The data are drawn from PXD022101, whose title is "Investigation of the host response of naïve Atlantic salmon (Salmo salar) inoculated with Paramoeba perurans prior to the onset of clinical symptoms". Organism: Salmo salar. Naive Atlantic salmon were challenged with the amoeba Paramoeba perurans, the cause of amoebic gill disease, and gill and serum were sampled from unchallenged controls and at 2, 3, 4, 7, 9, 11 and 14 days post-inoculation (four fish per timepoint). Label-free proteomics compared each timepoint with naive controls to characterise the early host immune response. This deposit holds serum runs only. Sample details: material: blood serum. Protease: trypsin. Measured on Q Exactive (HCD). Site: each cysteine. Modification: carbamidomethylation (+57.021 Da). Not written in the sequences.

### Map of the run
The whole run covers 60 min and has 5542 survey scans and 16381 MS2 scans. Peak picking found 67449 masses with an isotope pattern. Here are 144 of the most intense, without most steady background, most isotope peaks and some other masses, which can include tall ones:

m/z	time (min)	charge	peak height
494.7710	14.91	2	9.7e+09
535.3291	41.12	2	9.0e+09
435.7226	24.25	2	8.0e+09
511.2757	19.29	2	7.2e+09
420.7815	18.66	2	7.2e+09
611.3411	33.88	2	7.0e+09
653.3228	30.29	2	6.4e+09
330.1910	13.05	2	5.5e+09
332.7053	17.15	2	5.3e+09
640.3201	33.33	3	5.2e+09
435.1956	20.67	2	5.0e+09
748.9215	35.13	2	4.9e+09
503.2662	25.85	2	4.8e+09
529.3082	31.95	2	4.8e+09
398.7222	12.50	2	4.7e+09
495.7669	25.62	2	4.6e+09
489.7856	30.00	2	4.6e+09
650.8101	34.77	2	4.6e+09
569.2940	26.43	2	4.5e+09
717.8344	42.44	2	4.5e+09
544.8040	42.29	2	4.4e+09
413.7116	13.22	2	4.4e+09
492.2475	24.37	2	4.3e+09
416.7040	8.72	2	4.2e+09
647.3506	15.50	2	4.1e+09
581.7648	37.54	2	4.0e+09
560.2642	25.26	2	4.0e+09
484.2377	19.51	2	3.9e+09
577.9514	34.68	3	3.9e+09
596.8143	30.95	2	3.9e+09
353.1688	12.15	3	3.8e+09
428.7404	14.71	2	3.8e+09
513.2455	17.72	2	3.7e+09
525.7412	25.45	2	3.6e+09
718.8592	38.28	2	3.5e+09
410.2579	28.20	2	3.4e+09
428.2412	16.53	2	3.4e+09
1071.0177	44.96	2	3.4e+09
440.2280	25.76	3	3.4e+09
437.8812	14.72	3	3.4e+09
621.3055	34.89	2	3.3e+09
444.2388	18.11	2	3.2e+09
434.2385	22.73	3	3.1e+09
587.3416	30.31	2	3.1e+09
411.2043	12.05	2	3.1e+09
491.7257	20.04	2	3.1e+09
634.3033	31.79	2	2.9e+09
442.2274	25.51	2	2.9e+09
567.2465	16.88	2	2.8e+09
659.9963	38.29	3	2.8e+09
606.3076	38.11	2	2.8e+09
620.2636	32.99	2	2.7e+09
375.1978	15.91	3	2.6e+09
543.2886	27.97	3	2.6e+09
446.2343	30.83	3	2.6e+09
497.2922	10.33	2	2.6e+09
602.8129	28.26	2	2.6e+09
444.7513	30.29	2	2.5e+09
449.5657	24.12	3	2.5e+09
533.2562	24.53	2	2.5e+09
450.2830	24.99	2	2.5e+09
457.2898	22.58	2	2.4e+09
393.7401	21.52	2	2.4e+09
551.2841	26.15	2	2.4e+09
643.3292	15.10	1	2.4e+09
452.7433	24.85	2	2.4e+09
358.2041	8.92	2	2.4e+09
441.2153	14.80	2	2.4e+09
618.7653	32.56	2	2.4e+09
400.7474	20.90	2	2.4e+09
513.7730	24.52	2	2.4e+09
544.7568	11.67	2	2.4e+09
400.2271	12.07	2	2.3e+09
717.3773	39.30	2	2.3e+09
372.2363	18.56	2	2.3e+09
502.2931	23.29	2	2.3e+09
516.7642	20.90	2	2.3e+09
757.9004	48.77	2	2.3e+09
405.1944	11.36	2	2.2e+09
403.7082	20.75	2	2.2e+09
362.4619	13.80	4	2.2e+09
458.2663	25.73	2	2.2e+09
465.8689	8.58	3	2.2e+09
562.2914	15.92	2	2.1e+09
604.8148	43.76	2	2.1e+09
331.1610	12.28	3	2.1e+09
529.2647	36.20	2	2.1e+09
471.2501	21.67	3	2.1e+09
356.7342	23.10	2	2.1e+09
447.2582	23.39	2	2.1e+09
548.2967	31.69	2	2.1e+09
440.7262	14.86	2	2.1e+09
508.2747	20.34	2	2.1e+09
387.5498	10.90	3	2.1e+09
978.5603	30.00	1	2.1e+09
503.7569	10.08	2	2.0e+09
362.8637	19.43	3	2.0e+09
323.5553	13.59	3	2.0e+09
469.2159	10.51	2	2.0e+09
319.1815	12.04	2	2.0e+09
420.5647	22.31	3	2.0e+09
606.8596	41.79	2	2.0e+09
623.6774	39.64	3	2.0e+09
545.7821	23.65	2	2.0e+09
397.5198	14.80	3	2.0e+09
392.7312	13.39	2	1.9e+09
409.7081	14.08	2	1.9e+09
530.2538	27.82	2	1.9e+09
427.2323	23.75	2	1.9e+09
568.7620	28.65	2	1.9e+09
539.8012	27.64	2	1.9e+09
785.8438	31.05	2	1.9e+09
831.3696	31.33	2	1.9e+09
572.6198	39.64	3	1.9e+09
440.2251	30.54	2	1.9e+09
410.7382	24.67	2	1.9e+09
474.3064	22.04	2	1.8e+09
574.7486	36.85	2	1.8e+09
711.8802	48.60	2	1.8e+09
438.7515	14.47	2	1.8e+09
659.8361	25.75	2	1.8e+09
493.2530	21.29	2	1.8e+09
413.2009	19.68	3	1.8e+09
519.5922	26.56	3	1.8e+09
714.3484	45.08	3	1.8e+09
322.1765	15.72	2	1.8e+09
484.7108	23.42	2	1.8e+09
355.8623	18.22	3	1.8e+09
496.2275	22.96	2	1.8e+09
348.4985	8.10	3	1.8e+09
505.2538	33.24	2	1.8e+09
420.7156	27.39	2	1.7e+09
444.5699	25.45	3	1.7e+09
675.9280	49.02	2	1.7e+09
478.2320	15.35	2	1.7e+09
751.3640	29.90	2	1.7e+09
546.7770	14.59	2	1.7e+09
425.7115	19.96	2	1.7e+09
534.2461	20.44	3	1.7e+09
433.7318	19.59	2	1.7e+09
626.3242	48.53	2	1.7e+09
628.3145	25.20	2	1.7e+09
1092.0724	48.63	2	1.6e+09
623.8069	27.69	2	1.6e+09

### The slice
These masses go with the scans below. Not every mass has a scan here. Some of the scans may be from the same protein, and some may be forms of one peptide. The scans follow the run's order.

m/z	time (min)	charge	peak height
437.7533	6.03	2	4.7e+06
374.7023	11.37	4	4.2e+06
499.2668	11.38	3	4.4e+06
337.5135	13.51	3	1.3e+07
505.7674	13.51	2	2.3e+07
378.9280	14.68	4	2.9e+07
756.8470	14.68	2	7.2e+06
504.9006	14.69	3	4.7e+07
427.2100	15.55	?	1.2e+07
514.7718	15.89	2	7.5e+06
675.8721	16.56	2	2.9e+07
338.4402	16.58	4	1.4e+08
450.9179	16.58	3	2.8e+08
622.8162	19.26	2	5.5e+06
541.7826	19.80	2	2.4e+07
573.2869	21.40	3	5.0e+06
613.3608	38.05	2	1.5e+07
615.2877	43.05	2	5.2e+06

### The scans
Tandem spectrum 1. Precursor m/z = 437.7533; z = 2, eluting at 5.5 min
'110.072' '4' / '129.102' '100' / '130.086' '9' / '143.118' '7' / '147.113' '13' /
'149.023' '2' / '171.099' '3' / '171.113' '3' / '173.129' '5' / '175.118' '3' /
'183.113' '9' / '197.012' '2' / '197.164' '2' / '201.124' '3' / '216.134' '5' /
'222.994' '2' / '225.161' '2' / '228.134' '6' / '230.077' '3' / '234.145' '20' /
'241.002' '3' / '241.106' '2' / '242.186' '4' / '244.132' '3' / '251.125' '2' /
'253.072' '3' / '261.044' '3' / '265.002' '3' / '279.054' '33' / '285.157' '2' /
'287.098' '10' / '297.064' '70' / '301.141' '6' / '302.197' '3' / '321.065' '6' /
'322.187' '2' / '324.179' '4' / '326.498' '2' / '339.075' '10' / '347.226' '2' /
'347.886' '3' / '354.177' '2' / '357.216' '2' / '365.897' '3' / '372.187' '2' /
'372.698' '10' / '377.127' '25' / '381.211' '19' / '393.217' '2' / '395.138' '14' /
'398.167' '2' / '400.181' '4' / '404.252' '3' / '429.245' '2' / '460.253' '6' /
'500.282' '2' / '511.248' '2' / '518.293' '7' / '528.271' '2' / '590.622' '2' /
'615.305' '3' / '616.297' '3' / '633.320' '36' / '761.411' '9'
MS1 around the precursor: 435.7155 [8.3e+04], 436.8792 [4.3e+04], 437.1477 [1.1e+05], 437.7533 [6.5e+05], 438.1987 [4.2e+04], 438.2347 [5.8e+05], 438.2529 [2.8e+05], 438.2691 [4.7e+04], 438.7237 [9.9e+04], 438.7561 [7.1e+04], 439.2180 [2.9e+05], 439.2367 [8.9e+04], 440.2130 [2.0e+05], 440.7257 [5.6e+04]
Labelled peaks: 147.113 y1 | 234.145 y2 | 347.226 y3 | 404.252 y4 | 518.293 y5 | 633.320 y6 | 761.411 y7 | 381.211 y7++ | 242.186 b2 | 357.216 b3 | 129.102 y1-H2O | 130.086 y1-NH3 | 216.134 y2-H2O | 500.282 y5-H2O | 615.305 y6-H2O | 616.297 y6-NH3 | 372.698 y7-NH3++ | 225.161 b2-NH3 | 511.248 b5-NH3 | 285.157 int. NGI | 287.098 int. DNG | 372.187 int. NGIS | 400.181 int. DNGI
Sequence: LKDNGISK, 99%
From: Saxitoxin and tetrodotoxin-binding protein 1 (LOC106611802, A0A1S3SU51)

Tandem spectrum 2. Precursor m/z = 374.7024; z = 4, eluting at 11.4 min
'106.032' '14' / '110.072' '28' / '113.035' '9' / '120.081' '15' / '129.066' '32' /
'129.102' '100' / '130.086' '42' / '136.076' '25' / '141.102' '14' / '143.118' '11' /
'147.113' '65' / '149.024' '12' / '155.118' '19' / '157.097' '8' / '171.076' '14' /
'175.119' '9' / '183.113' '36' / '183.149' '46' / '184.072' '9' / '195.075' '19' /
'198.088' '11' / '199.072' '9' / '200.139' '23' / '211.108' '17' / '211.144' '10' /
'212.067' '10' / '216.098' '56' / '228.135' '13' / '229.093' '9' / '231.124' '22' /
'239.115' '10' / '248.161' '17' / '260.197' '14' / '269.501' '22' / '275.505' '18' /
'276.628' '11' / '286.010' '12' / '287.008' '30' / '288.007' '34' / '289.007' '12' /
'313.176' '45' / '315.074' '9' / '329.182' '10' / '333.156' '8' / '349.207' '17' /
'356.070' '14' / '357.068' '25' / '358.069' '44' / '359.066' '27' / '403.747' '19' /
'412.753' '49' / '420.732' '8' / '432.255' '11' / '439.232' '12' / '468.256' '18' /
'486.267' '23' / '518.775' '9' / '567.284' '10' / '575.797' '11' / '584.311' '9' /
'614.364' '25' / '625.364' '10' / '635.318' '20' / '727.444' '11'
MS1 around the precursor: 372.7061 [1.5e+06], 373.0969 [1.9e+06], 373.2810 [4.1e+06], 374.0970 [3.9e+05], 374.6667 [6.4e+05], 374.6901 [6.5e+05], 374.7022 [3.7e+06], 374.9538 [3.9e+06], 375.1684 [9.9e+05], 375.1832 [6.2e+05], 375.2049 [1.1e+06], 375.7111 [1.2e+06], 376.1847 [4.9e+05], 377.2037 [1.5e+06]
Labelled peaks: 147.113 y1 | 248.161 y2 | 349.207 y3 | 486.267 y4 | 614.364 y5 | 727.444 y6 | 412.753 y7++ | 275.505 y7+++ | 584.311 y10++ | 216.098 b2 | 329.182 b3 | 129.102 y1-H2O | 130.086 y1-NH3 | 468.256 y4-H2O | 403.747 y7-H2O++ | 518.775 y9-NH3++ | 575.797 y10-NH3++ | 198.088 b2-H2O | 199.072 b2-NH3 | 110.072 imm(H)
Sequence: TNLNNDPIKHTTK, 99%
From: Apolipoprotein B-100 (LOC106571178, A0A1S3M854)

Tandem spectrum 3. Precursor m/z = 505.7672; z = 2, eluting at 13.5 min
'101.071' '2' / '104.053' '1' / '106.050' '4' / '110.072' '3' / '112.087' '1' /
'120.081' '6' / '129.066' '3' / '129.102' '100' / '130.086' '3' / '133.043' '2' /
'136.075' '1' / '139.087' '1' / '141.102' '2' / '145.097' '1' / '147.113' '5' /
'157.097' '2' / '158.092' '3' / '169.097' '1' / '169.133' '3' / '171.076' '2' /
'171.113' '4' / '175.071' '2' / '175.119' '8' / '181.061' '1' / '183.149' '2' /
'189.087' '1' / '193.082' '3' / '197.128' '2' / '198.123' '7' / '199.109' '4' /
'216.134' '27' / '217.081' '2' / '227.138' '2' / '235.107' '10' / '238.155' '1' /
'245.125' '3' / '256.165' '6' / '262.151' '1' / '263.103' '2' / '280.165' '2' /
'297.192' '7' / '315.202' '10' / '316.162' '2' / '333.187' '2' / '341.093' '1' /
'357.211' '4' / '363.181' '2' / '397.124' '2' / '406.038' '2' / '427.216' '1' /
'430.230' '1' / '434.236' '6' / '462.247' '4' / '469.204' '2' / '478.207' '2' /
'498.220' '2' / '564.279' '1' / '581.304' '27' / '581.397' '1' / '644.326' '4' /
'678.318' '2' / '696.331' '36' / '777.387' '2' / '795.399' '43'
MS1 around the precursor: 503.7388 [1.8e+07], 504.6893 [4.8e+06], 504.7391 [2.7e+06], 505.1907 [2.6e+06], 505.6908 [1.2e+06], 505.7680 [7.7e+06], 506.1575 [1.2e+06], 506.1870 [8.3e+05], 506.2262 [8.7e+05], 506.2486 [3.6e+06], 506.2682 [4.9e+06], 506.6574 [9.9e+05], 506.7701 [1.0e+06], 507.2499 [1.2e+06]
Labelled peaks: 175.119 y1 | 262.151 y2 | 333.187 y3 | 434.236 y4 | 581.304 y5 | 696.331 y6 | 795.399 y7 | 462.247 y8++ | 216.134 b2 | 315.202 b3 | 430.230 b4 | 158.092 y1-NH3 | 245.125 y2-NH3 | 316.162 y3-NH3 | 564.279 y5-NH3 | 678.318 y6-H2O | 777.387 y7-H2O | 198.123 b2-H2O | 199.109 b2-NH3 | 297.192 b3-H2O | 235.107 int. DF-CO | 263.103 int. DF | 112.087 imm(R-NH3) | 120.081 imm(F)
Sequence: SKVDFTASR, 99%
From: Apolipoprotein B-100 (LOC106571178, A0A1S3M854)

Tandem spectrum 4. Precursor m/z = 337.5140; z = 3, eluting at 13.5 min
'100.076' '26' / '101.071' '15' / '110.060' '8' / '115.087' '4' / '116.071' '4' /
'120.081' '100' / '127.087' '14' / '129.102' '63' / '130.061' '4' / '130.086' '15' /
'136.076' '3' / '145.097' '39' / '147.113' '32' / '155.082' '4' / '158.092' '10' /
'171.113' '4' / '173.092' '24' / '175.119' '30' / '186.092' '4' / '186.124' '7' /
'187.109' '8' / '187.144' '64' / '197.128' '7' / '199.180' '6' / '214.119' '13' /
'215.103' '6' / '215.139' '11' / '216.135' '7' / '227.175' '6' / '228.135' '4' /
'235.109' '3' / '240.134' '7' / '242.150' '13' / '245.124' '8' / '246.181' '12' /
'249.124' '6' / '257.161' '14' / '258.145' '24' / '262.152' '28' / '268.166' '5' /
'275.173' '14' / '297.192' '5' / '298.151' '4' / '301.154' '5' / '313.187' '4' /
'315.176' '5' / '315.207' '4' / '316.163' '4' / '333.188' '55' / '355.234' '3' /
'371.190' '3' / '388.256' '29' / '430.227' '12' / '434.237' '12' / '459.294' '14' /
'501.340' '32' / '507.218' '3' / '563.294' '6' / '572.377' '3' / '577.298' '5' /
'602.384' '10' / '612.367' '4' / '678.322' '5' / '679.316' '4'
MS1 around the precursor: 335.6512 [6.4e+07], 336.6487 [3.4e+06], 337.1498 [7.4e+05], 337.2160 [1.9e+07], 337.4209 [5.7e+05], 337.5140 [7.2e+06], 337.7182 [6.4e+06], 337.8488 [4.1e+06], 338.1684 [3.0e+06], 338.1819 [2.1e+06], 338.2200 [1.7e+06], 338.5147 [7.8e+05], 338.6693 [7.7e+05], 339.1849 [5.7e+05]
The same neutral mass as scan 3, in a different charge state and at about the same time. The peaks in common include that scan's b2, b3, b4, y1, y2, y3 and y4.
Labelled peaks: 175.119 y1 | 262.152 y2 | 333.188 y3 | 434.237 y4 | 216.135 b2 | 315.207 b3 | 430.227 b4 | 577.298 b5 | 158.092 y1-NH3 | 245.124 y2-NH3 | 315.176 y3-H2O | 316.163 y3-NH3 | 563.294 y5-H2O | 678.322 y6-H2O | 297.192 b3-H2O | 120.081 imm(F)
Sequence: SKVDFTASR, 99%
From: Apolipoprotein B-100 (LOC106571178, A0A1S3M854)

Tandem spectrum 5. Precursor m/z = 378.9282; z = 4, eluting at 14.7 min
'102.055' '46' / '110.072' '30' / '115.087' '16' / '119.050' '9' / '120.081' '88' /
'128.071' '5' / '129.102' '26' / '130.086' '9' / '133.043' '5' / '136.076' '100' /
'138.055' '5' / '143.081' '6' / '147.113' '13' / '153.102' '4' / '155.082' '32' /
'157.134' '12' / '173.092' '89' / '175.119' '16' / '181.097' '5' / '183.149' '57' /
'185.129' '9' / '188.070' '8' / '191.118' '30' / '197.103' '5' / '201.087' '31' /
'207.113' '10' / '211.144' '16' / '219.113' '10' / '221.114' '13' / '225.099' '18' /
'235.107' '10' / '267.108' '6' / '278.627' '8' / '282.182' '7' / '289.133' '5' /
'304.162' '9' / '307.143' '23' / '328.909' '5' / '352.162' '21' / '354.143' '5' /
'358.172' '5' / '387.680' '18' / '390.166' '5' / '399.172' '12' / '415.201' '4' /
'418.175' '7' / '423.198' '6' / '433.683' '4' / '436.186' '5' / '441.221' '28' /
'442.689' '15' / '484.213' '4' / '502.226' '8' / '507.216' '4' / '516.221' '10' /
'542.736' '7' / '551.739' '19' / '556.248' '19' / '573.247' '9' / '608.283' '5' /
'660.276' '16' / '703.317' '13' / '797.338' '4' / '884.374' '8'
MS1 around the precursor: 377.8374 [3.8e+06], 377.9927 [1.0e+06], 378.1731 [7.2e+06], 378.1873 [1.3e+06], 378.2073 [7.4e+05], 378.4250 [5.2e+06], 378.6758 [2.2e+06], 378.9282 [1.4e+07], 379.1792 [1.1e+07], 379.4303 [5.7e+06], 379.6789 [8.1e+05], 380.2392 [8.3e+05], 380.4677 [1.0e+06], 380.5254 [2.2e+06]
Labelled peaks: 147.113 y1 | 307.143 y2 | 436.186 y3 | 573.247 y4 | 660.276 y5 | 797.338 y6 | 399.172 y6++ | 884.374 y7 | 442.689 y7++ | 516.221 y8++ | 551.739 y9++ | 608.283 y10++ | 328.909 y11++++ | 201.087 b2 | 129.102 y1-H2O | 130.086 y1-NH3 | 289.133 y2-H2O | 418.175 y3-H2O | 390.166 y6-H2O++ | 433.683 y7-H2O++ | 507.216 y8-H2O++ | 542.736 y9-H2O++ | 173.092 a2 | 282.182 int. PLA | 354.143 int. SHE | 102.055 imm(E) | 110.072 imm(H) | 120.081 imm(F) | 133.043 imm(C(cam))
Sequence: AEPLAFSHSHECK, 99%
From: Apolipoprotein B-100 (LOC106571178, A0A1S3M854)

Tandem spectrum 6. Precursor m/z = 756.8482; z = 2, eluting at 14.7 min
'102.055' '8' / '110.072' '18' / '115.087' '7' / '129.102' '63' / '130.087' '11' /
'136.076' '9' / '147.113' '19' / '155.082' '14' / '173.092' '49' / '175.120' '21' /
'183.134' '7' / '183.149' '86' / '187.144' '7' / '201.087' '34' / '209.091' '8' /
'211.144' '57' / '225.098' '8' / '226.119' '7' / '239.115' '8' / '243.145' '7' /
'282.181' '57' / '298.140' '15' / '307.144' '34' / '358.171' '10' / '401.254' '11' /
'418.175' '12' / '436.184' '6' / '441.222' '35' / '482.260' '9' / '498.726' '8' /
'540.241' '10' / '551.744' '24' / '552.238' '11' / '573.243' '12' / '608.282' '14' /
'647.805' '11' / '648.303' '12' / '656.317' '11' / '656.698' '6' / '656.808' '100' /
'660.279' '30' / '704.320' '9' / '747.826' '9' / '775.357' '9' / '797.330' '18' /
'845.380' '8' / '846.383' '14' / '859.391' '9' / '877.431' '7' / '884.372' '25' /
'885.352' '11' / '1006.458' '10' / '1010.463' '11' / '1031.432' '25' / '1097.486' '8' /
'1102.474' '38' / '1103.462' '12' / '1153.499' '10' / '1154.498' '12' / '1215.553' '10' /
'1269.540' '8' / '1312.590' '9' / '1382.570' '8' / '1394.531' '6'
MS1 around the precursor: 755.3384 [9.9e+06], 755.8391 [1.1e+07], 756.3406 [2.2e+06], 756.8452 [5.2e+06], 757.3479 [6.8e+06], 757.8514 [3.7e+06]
The same neutral mass as scan 5, at another charge and at about the same time. Shared peaks include scan 5's y2, y3, y4, y5, y6, y7, y9++ and y10++.
Labelled peaks: 147.113 y1 | 307.144 y2 | 436.184 y3 | 573.243 y4 | 660.279 y5 | 797.330 y6 | 884.372 y7 | 1031.432 y8 | 1102.474 y9 | 551.744 y9++ | 1215.553 y10 | 608.282 y10++ | 1312.590 y11 | 656.808 y11++ | 201.087 b2 | 298.140 b3 | 482.260 b5 | 129.102 y1-H2O | 130.087 y1-NH3 | 418.175 y3-H2O | 647.805 y11-H2O++ | 648.303 y11-NH3++ | 173.092 a2 | 183.149 int. PL-CO | 211.144 int. PL | 225.098 int. SH | 282.181 int. PLA | 102.055 imm(E) | 110.072 imm(H)
Sequence: AEPLAFSHSHECK, 99%
From: Apolipoprotein B-100 (LOC106571178, A0A1S3M854)

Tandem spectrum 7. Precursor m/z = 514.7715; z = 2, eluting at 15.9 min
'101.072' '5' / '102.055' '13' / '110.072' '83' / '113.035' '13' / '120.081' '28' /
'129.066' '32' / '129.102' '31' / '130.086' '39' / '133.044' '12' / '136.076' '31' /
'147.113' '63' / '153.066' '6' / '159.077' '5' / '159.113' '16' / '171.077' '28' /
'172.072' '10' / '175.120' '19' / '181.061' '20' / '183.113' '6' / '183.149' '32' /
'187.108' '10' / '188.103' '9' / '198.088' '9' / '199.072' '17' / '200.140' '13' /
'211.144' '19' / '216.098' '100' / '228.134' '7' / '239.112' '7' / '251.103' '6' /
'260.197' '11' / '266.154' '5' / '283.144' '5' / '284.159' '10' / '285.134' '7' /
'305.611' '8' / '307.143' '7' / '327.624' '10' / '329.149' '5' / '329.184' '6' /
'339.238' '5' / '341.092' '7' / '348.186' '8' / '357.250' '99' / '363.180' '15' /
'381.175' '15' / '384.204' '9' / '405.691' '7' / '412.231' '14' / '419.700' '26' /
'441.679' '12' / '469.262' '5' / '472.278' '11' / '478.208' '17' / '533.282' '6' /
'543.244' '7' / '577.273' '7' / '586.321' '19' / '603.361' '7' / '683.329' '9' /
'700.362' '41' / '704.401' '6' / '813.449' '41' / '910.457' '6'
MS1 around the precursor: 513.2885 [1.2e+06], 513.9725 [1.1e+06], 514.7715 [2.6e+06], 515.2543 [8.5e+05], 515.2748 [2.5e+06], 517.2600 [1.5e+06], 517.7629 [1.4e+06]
Relative to scan 2, this peptide measures about 467.25 Da lighter. Recurring here: scan 2's b2, b3 and y1. Moved by the same mass: scan 2's y6 to 260.197 (y2 here).
Labelled peaks: 147.113 y1 | 260.197 y2 | 357.250 y3 | 472.278 y4 | 586.321 y5 | 700.362 y6 | 813.449 y7 | 216.098 b2 | 329.184 b3 | 129.102 y1-H2O | 130.086 y1-NH3 | 339.238 y3-H2O | 683.329 y6-NH3 | 910.457 y8-NH3 | 198.088 b2-H2O | 199.072 b2-NH3 | 188.103 a2 | 183.149 int. PI-CO | 200.140 int. NL-CO | 211.144 int. PI | 228.134 int. NL
Sequence: TNLNNDPIK, 99%
From: Apolipoprotein B-100 (LOC106571178, A0A1S3M854)

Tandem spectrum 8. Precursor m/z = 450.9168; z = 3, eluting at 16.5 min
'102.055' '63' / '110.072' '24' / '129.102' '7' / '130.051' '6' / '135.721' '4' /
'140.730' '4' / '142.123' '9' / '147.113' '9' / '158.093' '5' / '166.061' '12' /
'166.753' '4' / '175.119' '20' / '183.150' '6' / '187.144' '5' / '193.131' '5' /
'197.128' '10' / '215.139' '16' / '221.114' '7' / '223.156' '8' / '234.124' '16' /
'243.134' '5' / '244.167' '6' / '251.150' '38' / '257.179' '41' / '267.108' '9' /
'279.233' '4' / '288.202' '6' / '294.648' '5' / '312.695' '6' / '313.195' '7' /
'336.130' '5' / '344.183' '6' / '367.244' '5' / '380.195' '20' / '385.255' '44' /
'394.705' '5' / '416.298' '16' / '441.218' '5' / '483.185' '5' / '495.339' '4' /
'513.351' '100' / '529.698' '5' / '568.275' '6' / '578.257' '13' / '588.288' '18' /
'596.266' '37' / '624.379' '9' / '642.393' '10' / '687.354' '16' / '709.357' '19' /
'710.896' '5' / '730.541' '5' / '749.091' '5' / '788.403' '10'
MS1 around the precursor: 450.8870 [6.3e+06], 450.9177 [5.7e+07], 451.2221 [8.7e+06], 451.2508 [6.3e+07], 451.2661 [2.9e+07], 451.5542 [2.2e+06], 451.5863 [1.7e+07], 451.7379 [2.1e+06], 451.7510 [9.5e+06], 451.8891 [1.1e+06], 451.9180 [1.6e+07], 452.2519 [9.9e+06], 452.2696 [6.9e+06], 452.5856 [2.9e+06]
Labelled peaks: 147.113 y1 | 416.298 y3 | 513.351 y4 | 257.179 y4++ | 642.393 y5 | 251.150 b2 | 380.195 b3 | 596.266 b5 | 709.357 b6 | 129.102 y1-H2O | 495.339 y4-H2O | 624.379 y5-H2O | 312.695 y5-H2O++ | 578.257 b5-H2O | 223.156 a2 | 568.275 a5 | 215.139 int. EL-CO | 243.134 int. EL | 267.108 int. HE | 367.244 int. PIR | 483.185 int. HESE | 102.055 imm(E) | 110.072 imm(H)
Sequence: LHESELEPIRK, 99%
From: Saxitoxin and tetrodotoxin-binding protein 1 (LOC106611802, A0A1S3SU51)

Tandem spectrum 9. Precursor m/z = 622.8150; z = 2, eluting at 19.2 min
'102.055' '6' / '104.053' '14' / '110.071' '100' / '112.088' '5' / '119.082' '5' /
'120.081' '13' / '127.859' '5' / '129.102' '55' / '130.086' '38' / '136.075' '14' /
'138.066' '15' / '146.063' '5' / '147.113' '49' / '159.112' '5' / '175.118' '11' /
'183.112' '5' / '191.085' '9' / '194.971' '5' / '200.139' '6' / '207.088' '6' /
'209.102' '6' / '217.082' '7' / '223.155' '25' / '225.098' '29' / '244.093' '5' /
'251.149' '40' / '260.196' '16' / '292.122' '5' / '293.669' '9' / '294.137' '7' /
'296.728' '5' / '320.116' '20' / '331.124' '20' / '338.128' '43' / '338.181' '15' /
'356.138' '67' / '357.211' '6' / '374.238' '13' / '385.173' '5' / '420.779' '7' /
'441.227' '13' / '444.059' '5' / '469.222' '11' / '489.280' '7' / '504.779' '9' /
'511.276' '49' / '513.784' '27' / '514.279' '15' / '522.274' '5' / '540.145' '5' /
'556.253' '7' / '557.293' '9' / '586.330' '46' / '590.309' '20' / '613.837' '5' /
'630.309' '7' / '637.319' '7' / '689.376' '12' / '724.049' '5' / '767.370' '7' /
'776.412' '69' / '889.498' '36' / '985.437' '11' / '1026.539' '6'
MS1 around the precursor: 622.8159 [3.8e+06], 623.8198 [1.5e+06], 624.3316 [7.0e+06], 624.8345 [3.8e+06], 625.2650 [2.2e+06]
Labelled peaks: 147.113 y1 | 260.196 y2 | 374.238 y3 | 590.309 y5 | 689.376 y6 | 776.412 y7 | 889.498 y8 | 513.784 y9++ | 557.293 y10++ | 356.138 b3 | 469.222 b4 | 556.253 b5 | 985.437 b9 | 129.102 y1-H2O | 130.086 y1-NH3 | 357.211 y3-NH3 | 504.779 y9-H2O++ | 338.128 b3-H2O | 637.319 b6-H2O | 191.085 a2 | 441.227 a4 | 207.088 int. SH-H2O | 217.082 int. SE | 223.155 int. HL-CO | 225.098 int. SH | 244.093 int. EN | 251.149 int. HL | 331.124 int. SEN | 338.181 int. SHL | 102.055 imm(E) | 104.053 imm(M) | 110.071 imm(H)
Sequence: MSHLSVSENIK, 90%
From: Apolipoprotein B-100 (LOC106571178, A0A1S3M854)

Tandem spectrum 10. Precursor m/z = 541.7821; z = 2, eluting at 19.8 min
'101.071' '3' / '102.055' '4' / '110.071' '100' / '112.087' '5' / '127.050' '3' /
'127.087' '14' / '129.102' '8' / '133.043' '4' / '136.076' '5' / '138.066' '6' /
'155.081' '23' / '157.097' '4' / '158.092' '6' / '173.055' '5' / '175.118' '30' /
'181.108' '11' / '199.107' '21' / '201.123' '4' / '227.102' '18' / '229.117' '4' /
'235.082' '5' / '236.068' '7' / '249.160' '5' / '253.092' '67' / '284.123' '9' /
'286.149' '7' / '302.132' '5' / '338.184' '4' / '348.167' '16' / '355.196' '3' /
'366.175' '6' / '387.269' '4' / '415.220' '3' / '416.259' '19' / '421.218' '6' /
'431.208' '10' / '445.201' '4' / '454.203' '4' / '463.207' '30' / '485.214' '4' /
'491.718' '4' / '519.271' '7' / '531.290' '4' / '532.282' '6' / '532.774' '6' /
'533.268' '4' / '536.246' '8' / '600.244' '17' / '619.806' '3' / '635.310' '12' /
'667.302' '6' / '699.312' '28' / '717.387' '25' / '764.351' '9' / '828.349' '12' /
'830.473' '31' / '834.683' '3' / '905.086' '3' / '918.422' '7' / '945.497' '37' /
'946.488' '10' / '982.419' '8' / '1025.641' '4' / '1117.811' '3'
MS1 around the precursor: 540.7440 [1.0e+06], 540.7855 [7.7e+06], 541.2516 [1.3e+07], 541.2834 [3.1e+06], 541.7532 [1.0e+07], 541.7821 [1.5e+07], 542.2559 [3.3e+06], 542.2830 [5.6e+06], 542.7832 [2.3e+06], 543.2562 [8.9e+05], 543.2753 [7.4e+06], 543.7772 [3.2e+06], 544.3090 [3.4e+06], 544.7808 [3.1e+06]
Labelled peaks: 175.118 y1 | 416.259 y3 | 531.290 y4 | 717.387 y6 | 830.473 y7 | 945.497 y8 | 253.092 b2 | 366.175 b3 | 667.302 b6 | 158.092 y1-NH3 | 286.149 y2-NH3 | 235.082 b2-H2O | 348.167 b3-H2O | 338.184 a3 | 532.774 precursor-H2O++ | 533.268 precursor-NH3++ | 201.123 int. IS | 229.117 int. DI | 284.123 int. SVD-H2O | 302.132 int. SVD | 415.220 int. DISV | 101.071 imm(Q) | 110.071 imm(H) | 112.087 imm(R-NH3)
Sequence: HDISVDIQR, 99%
From: Apolipoprotein B-100 (LOC106571178, A0A1S3M854)
Further peaks fit a co-eluting peptide: VGPEVDM(ox)YR [z=2] - 157.097 b2 | 485.214 y3 | 600.244 y4 | 699.312 y5 | 828.349 y6 | 982.419 y8

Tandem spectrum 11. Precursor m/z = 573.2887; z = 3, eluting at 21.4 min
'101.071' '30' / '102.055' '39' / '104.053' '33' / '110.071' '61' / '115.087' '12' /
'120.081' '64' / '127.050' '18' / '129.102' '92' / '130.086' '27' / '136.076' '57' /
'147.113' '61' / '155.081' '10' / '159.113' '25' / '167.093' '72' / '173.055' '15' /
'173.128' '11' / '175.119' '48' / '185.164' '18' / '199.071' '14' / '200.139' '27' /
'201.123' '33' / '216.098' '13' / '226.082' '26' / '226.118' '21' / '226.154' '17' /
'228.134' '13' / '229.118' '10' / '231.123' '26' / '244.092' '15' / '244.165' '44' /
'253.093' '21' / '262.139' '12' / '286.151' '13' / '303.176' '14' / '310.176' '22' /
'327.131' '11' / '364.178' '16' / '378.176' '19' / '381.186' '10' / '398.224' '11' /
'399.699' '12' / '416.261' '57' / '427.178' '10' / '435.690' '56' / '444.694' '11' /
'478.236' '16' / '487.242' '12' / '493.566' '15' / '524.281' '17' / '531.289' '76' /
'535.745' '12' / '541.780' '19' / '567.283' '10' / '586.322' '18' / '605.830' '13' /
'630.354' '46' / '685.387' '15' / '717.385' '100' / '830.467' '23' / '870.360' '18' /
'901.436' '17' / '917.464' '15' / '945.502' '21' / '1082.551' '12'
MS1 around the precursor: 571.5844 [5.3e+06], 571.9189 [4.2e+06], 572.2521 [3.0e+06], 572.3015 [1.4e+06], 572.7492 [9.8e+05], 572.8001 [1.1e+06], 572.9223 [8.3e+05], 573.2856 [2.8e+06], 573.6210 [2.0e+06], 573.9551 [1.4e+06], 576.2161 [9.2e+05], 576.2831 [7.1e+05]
Relative to scan 10, this peptide measures about 635.29 Da heavier. Recurring here: scan 10's y1, y3, y4, y6, y7 and y8.
Labelled peaks: 175.119 y1 | 303.176 y2 | 416.261 y3 | 531.289 y4 | 630.354 y5 | 717.385 y6 | 830.467 y7 | 945.502 y8 | 1082.551 y9 | 541.780 y9++ | 605.830 y10++ | 244.092 b2 | 444.694 b7++ | 286.151 y2-NH3 | 226.082 b2-H2O | 327.131 b3-H2O | 378.176 b6-H2O++ | 435.690 b7-H2O++ | 535.745 b9-H2O++ | 102.055 a1 | 216.098 a2 | 567.283 precursor-H2O+++ | 173.128 int. IS-CO | 201.123 int. IS | 229.118 int. DI | 253.093 int. HD | 381.186 int. KHD | 101.071 imm(Q) | 110.071 imm(H) | 136.076 imm(Y)
Sequence: ENTYKHDISVDIQR, 99%
From: Apolipoprotein B-100 (LOC106571178, A0A1S3M854)

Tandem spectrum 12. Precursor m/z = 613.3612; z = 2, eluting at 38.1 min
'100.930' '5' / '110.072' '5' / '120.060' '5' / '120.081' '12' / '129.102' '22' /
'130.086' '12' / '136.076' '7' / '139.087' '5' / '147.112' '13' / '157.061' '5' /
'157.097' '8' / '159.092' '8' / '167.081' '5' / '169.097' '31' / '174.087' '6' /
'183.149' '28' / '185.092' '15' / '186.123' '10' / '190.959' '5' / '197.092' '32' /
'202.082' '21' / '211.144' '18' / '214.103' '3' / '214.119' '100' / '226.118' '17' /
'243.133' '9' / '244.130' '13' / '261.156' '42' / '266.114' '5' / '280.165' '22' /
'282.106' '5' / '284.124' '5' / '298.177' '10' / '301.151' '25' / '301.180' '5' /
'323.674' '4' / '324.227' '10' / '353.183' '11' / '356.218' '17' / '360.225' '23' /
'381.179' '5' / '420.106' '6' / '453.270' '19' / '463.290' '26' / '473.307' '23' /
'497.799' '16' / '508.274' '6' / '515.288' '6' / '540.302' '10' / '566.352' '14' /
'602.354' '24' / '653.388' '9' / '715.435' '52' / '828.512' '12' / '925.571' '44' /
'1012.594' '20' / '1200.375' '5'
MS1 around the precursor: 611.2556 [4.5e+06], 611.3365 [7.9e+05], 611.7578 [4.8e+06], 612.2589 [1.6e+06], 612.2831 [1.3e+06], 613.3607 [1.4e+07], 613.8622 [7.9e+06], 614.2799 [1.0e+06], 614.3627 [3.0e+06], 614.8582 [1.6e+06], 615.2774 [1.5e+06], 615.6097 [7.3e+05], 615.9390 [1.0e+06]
Labelled peaks: 147.112 y1 | 261.156 y2 | 360.225 y3 | 473.307 y4 | 602.354 y5 | 715.435 y6 | 828.512 y7 | 925.571 y8 | 463.290 y8++ | 1012.594 y9 | 214.119 b2 | 301.151 b3 | 129.102 y1-H2O | 130.086 y1-NH3 | 244.130 y2-NH3 | 497.799 y9-H2O++ | 197.092 b2-NH3 | 284.124 b3-NH3 | 381.179 b4-NH3 | 186.123 a2 | 157.097 int. SP-CO | 167.081 int. SP-H2O | 174.087 int. NS-CO | 183.149 int. PI-CO | 185.092 int. SP | 202.082 int. NS | 211.144 int. PI | 243.133 int. LE | 280.165 int. SPI-H2O | 298.177 int. SPI | 324.227 int. PIL | 356.218 int. ILE | 453.270 int. PILE | 566.352 int. PILEI
Sequence: VNSPILEIVNK, 99%
From: Apolipoprotein B-100 (LOC106571178, A0A1S3M854)

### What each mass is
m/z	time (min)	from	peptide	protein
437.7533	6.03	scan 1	LKDNGISK	Saxitoxin and tetrodotoxin-binding protein 1 (A0A1S3SU51)
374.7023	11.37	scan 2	TNLNNDPIKHTTK	Apolipoprotein B-100 (A0A1S3M854)
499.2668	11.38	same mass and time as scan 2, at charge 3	TNLNNDPIKHTTK	Apolipoprotein B-100 (A0A1S3M854)
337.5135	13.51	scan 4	SKVDFTASR	Apolipoprotein B-100 (A0A1S3M854)
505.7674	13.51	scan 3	SKVDFTASR	Apolipoprotein B-100 (A0A1S3M854)
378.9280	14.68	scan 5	AEPLAFSHSHECK	Apolipoprotein B-100 (A0A1S3M854)
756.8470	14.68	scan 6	AEPLAFSHSHECK	Apolipoprotein B-100 (A0A1S3M854)
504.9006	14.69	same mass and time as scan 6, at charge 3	AEPLAFSHSHECK	Apolipoprotein B-100 (A0A1S3M854)
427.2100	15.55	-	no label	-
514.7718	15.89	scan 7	TNLNNDPIK	Apolipoprotein B-100 (A0A1S3M854)
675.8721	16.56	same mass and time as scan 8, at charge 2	LHESELEPIRK	Saxitoxin and tetrodotoxin-binding protein 1 (A0A1S3SU51)
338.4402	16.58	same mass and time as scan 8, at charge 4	LHESELEPIRK	Saxitoxin and tetrodotoxin-binding protein 1 (A0A1S3SU51)
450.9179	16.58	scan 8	LHESELEPIRK	Saxitoxin and tetrodotoxin-binding protein 1 (A0A1S3SU51)
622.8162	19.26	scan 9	MSHLSVSENIK	Apolipoprotein B-100 (A0A1S3M854)
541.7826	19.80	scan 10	HDISVDIQR	Apolipoprotein B-100 (A0A1S3M854)
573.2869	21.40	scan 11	ENTYKHDISVDIQR	Apolipoprotein B-100 (A0A1S3M854)
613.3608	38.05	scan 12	VNSPILEIVNK	Apolipoprotein B-100 (A0A1S3M854)
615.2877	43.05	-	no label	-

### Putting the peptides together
- Scans 1 and 8: 2 peptides of Saxitoxin and tetrodotoxin-binding protein 1 (LOC106611802, A0A1S3SU51). These scans cover residues 118-125 and 166-176 of its 207 residues.
- Scans 2, 3, 4, 5, 6, 7, 9, 10, 11 and 12: 8 peptides of Apolipoprotein B-100 (LOC106571178, A0A1S3M854). These scans cover residues 1501-1511, 1527-1539, 1566-1574, 1758-1771, 1917-1929 and 2321-2331 of its 3313 residues.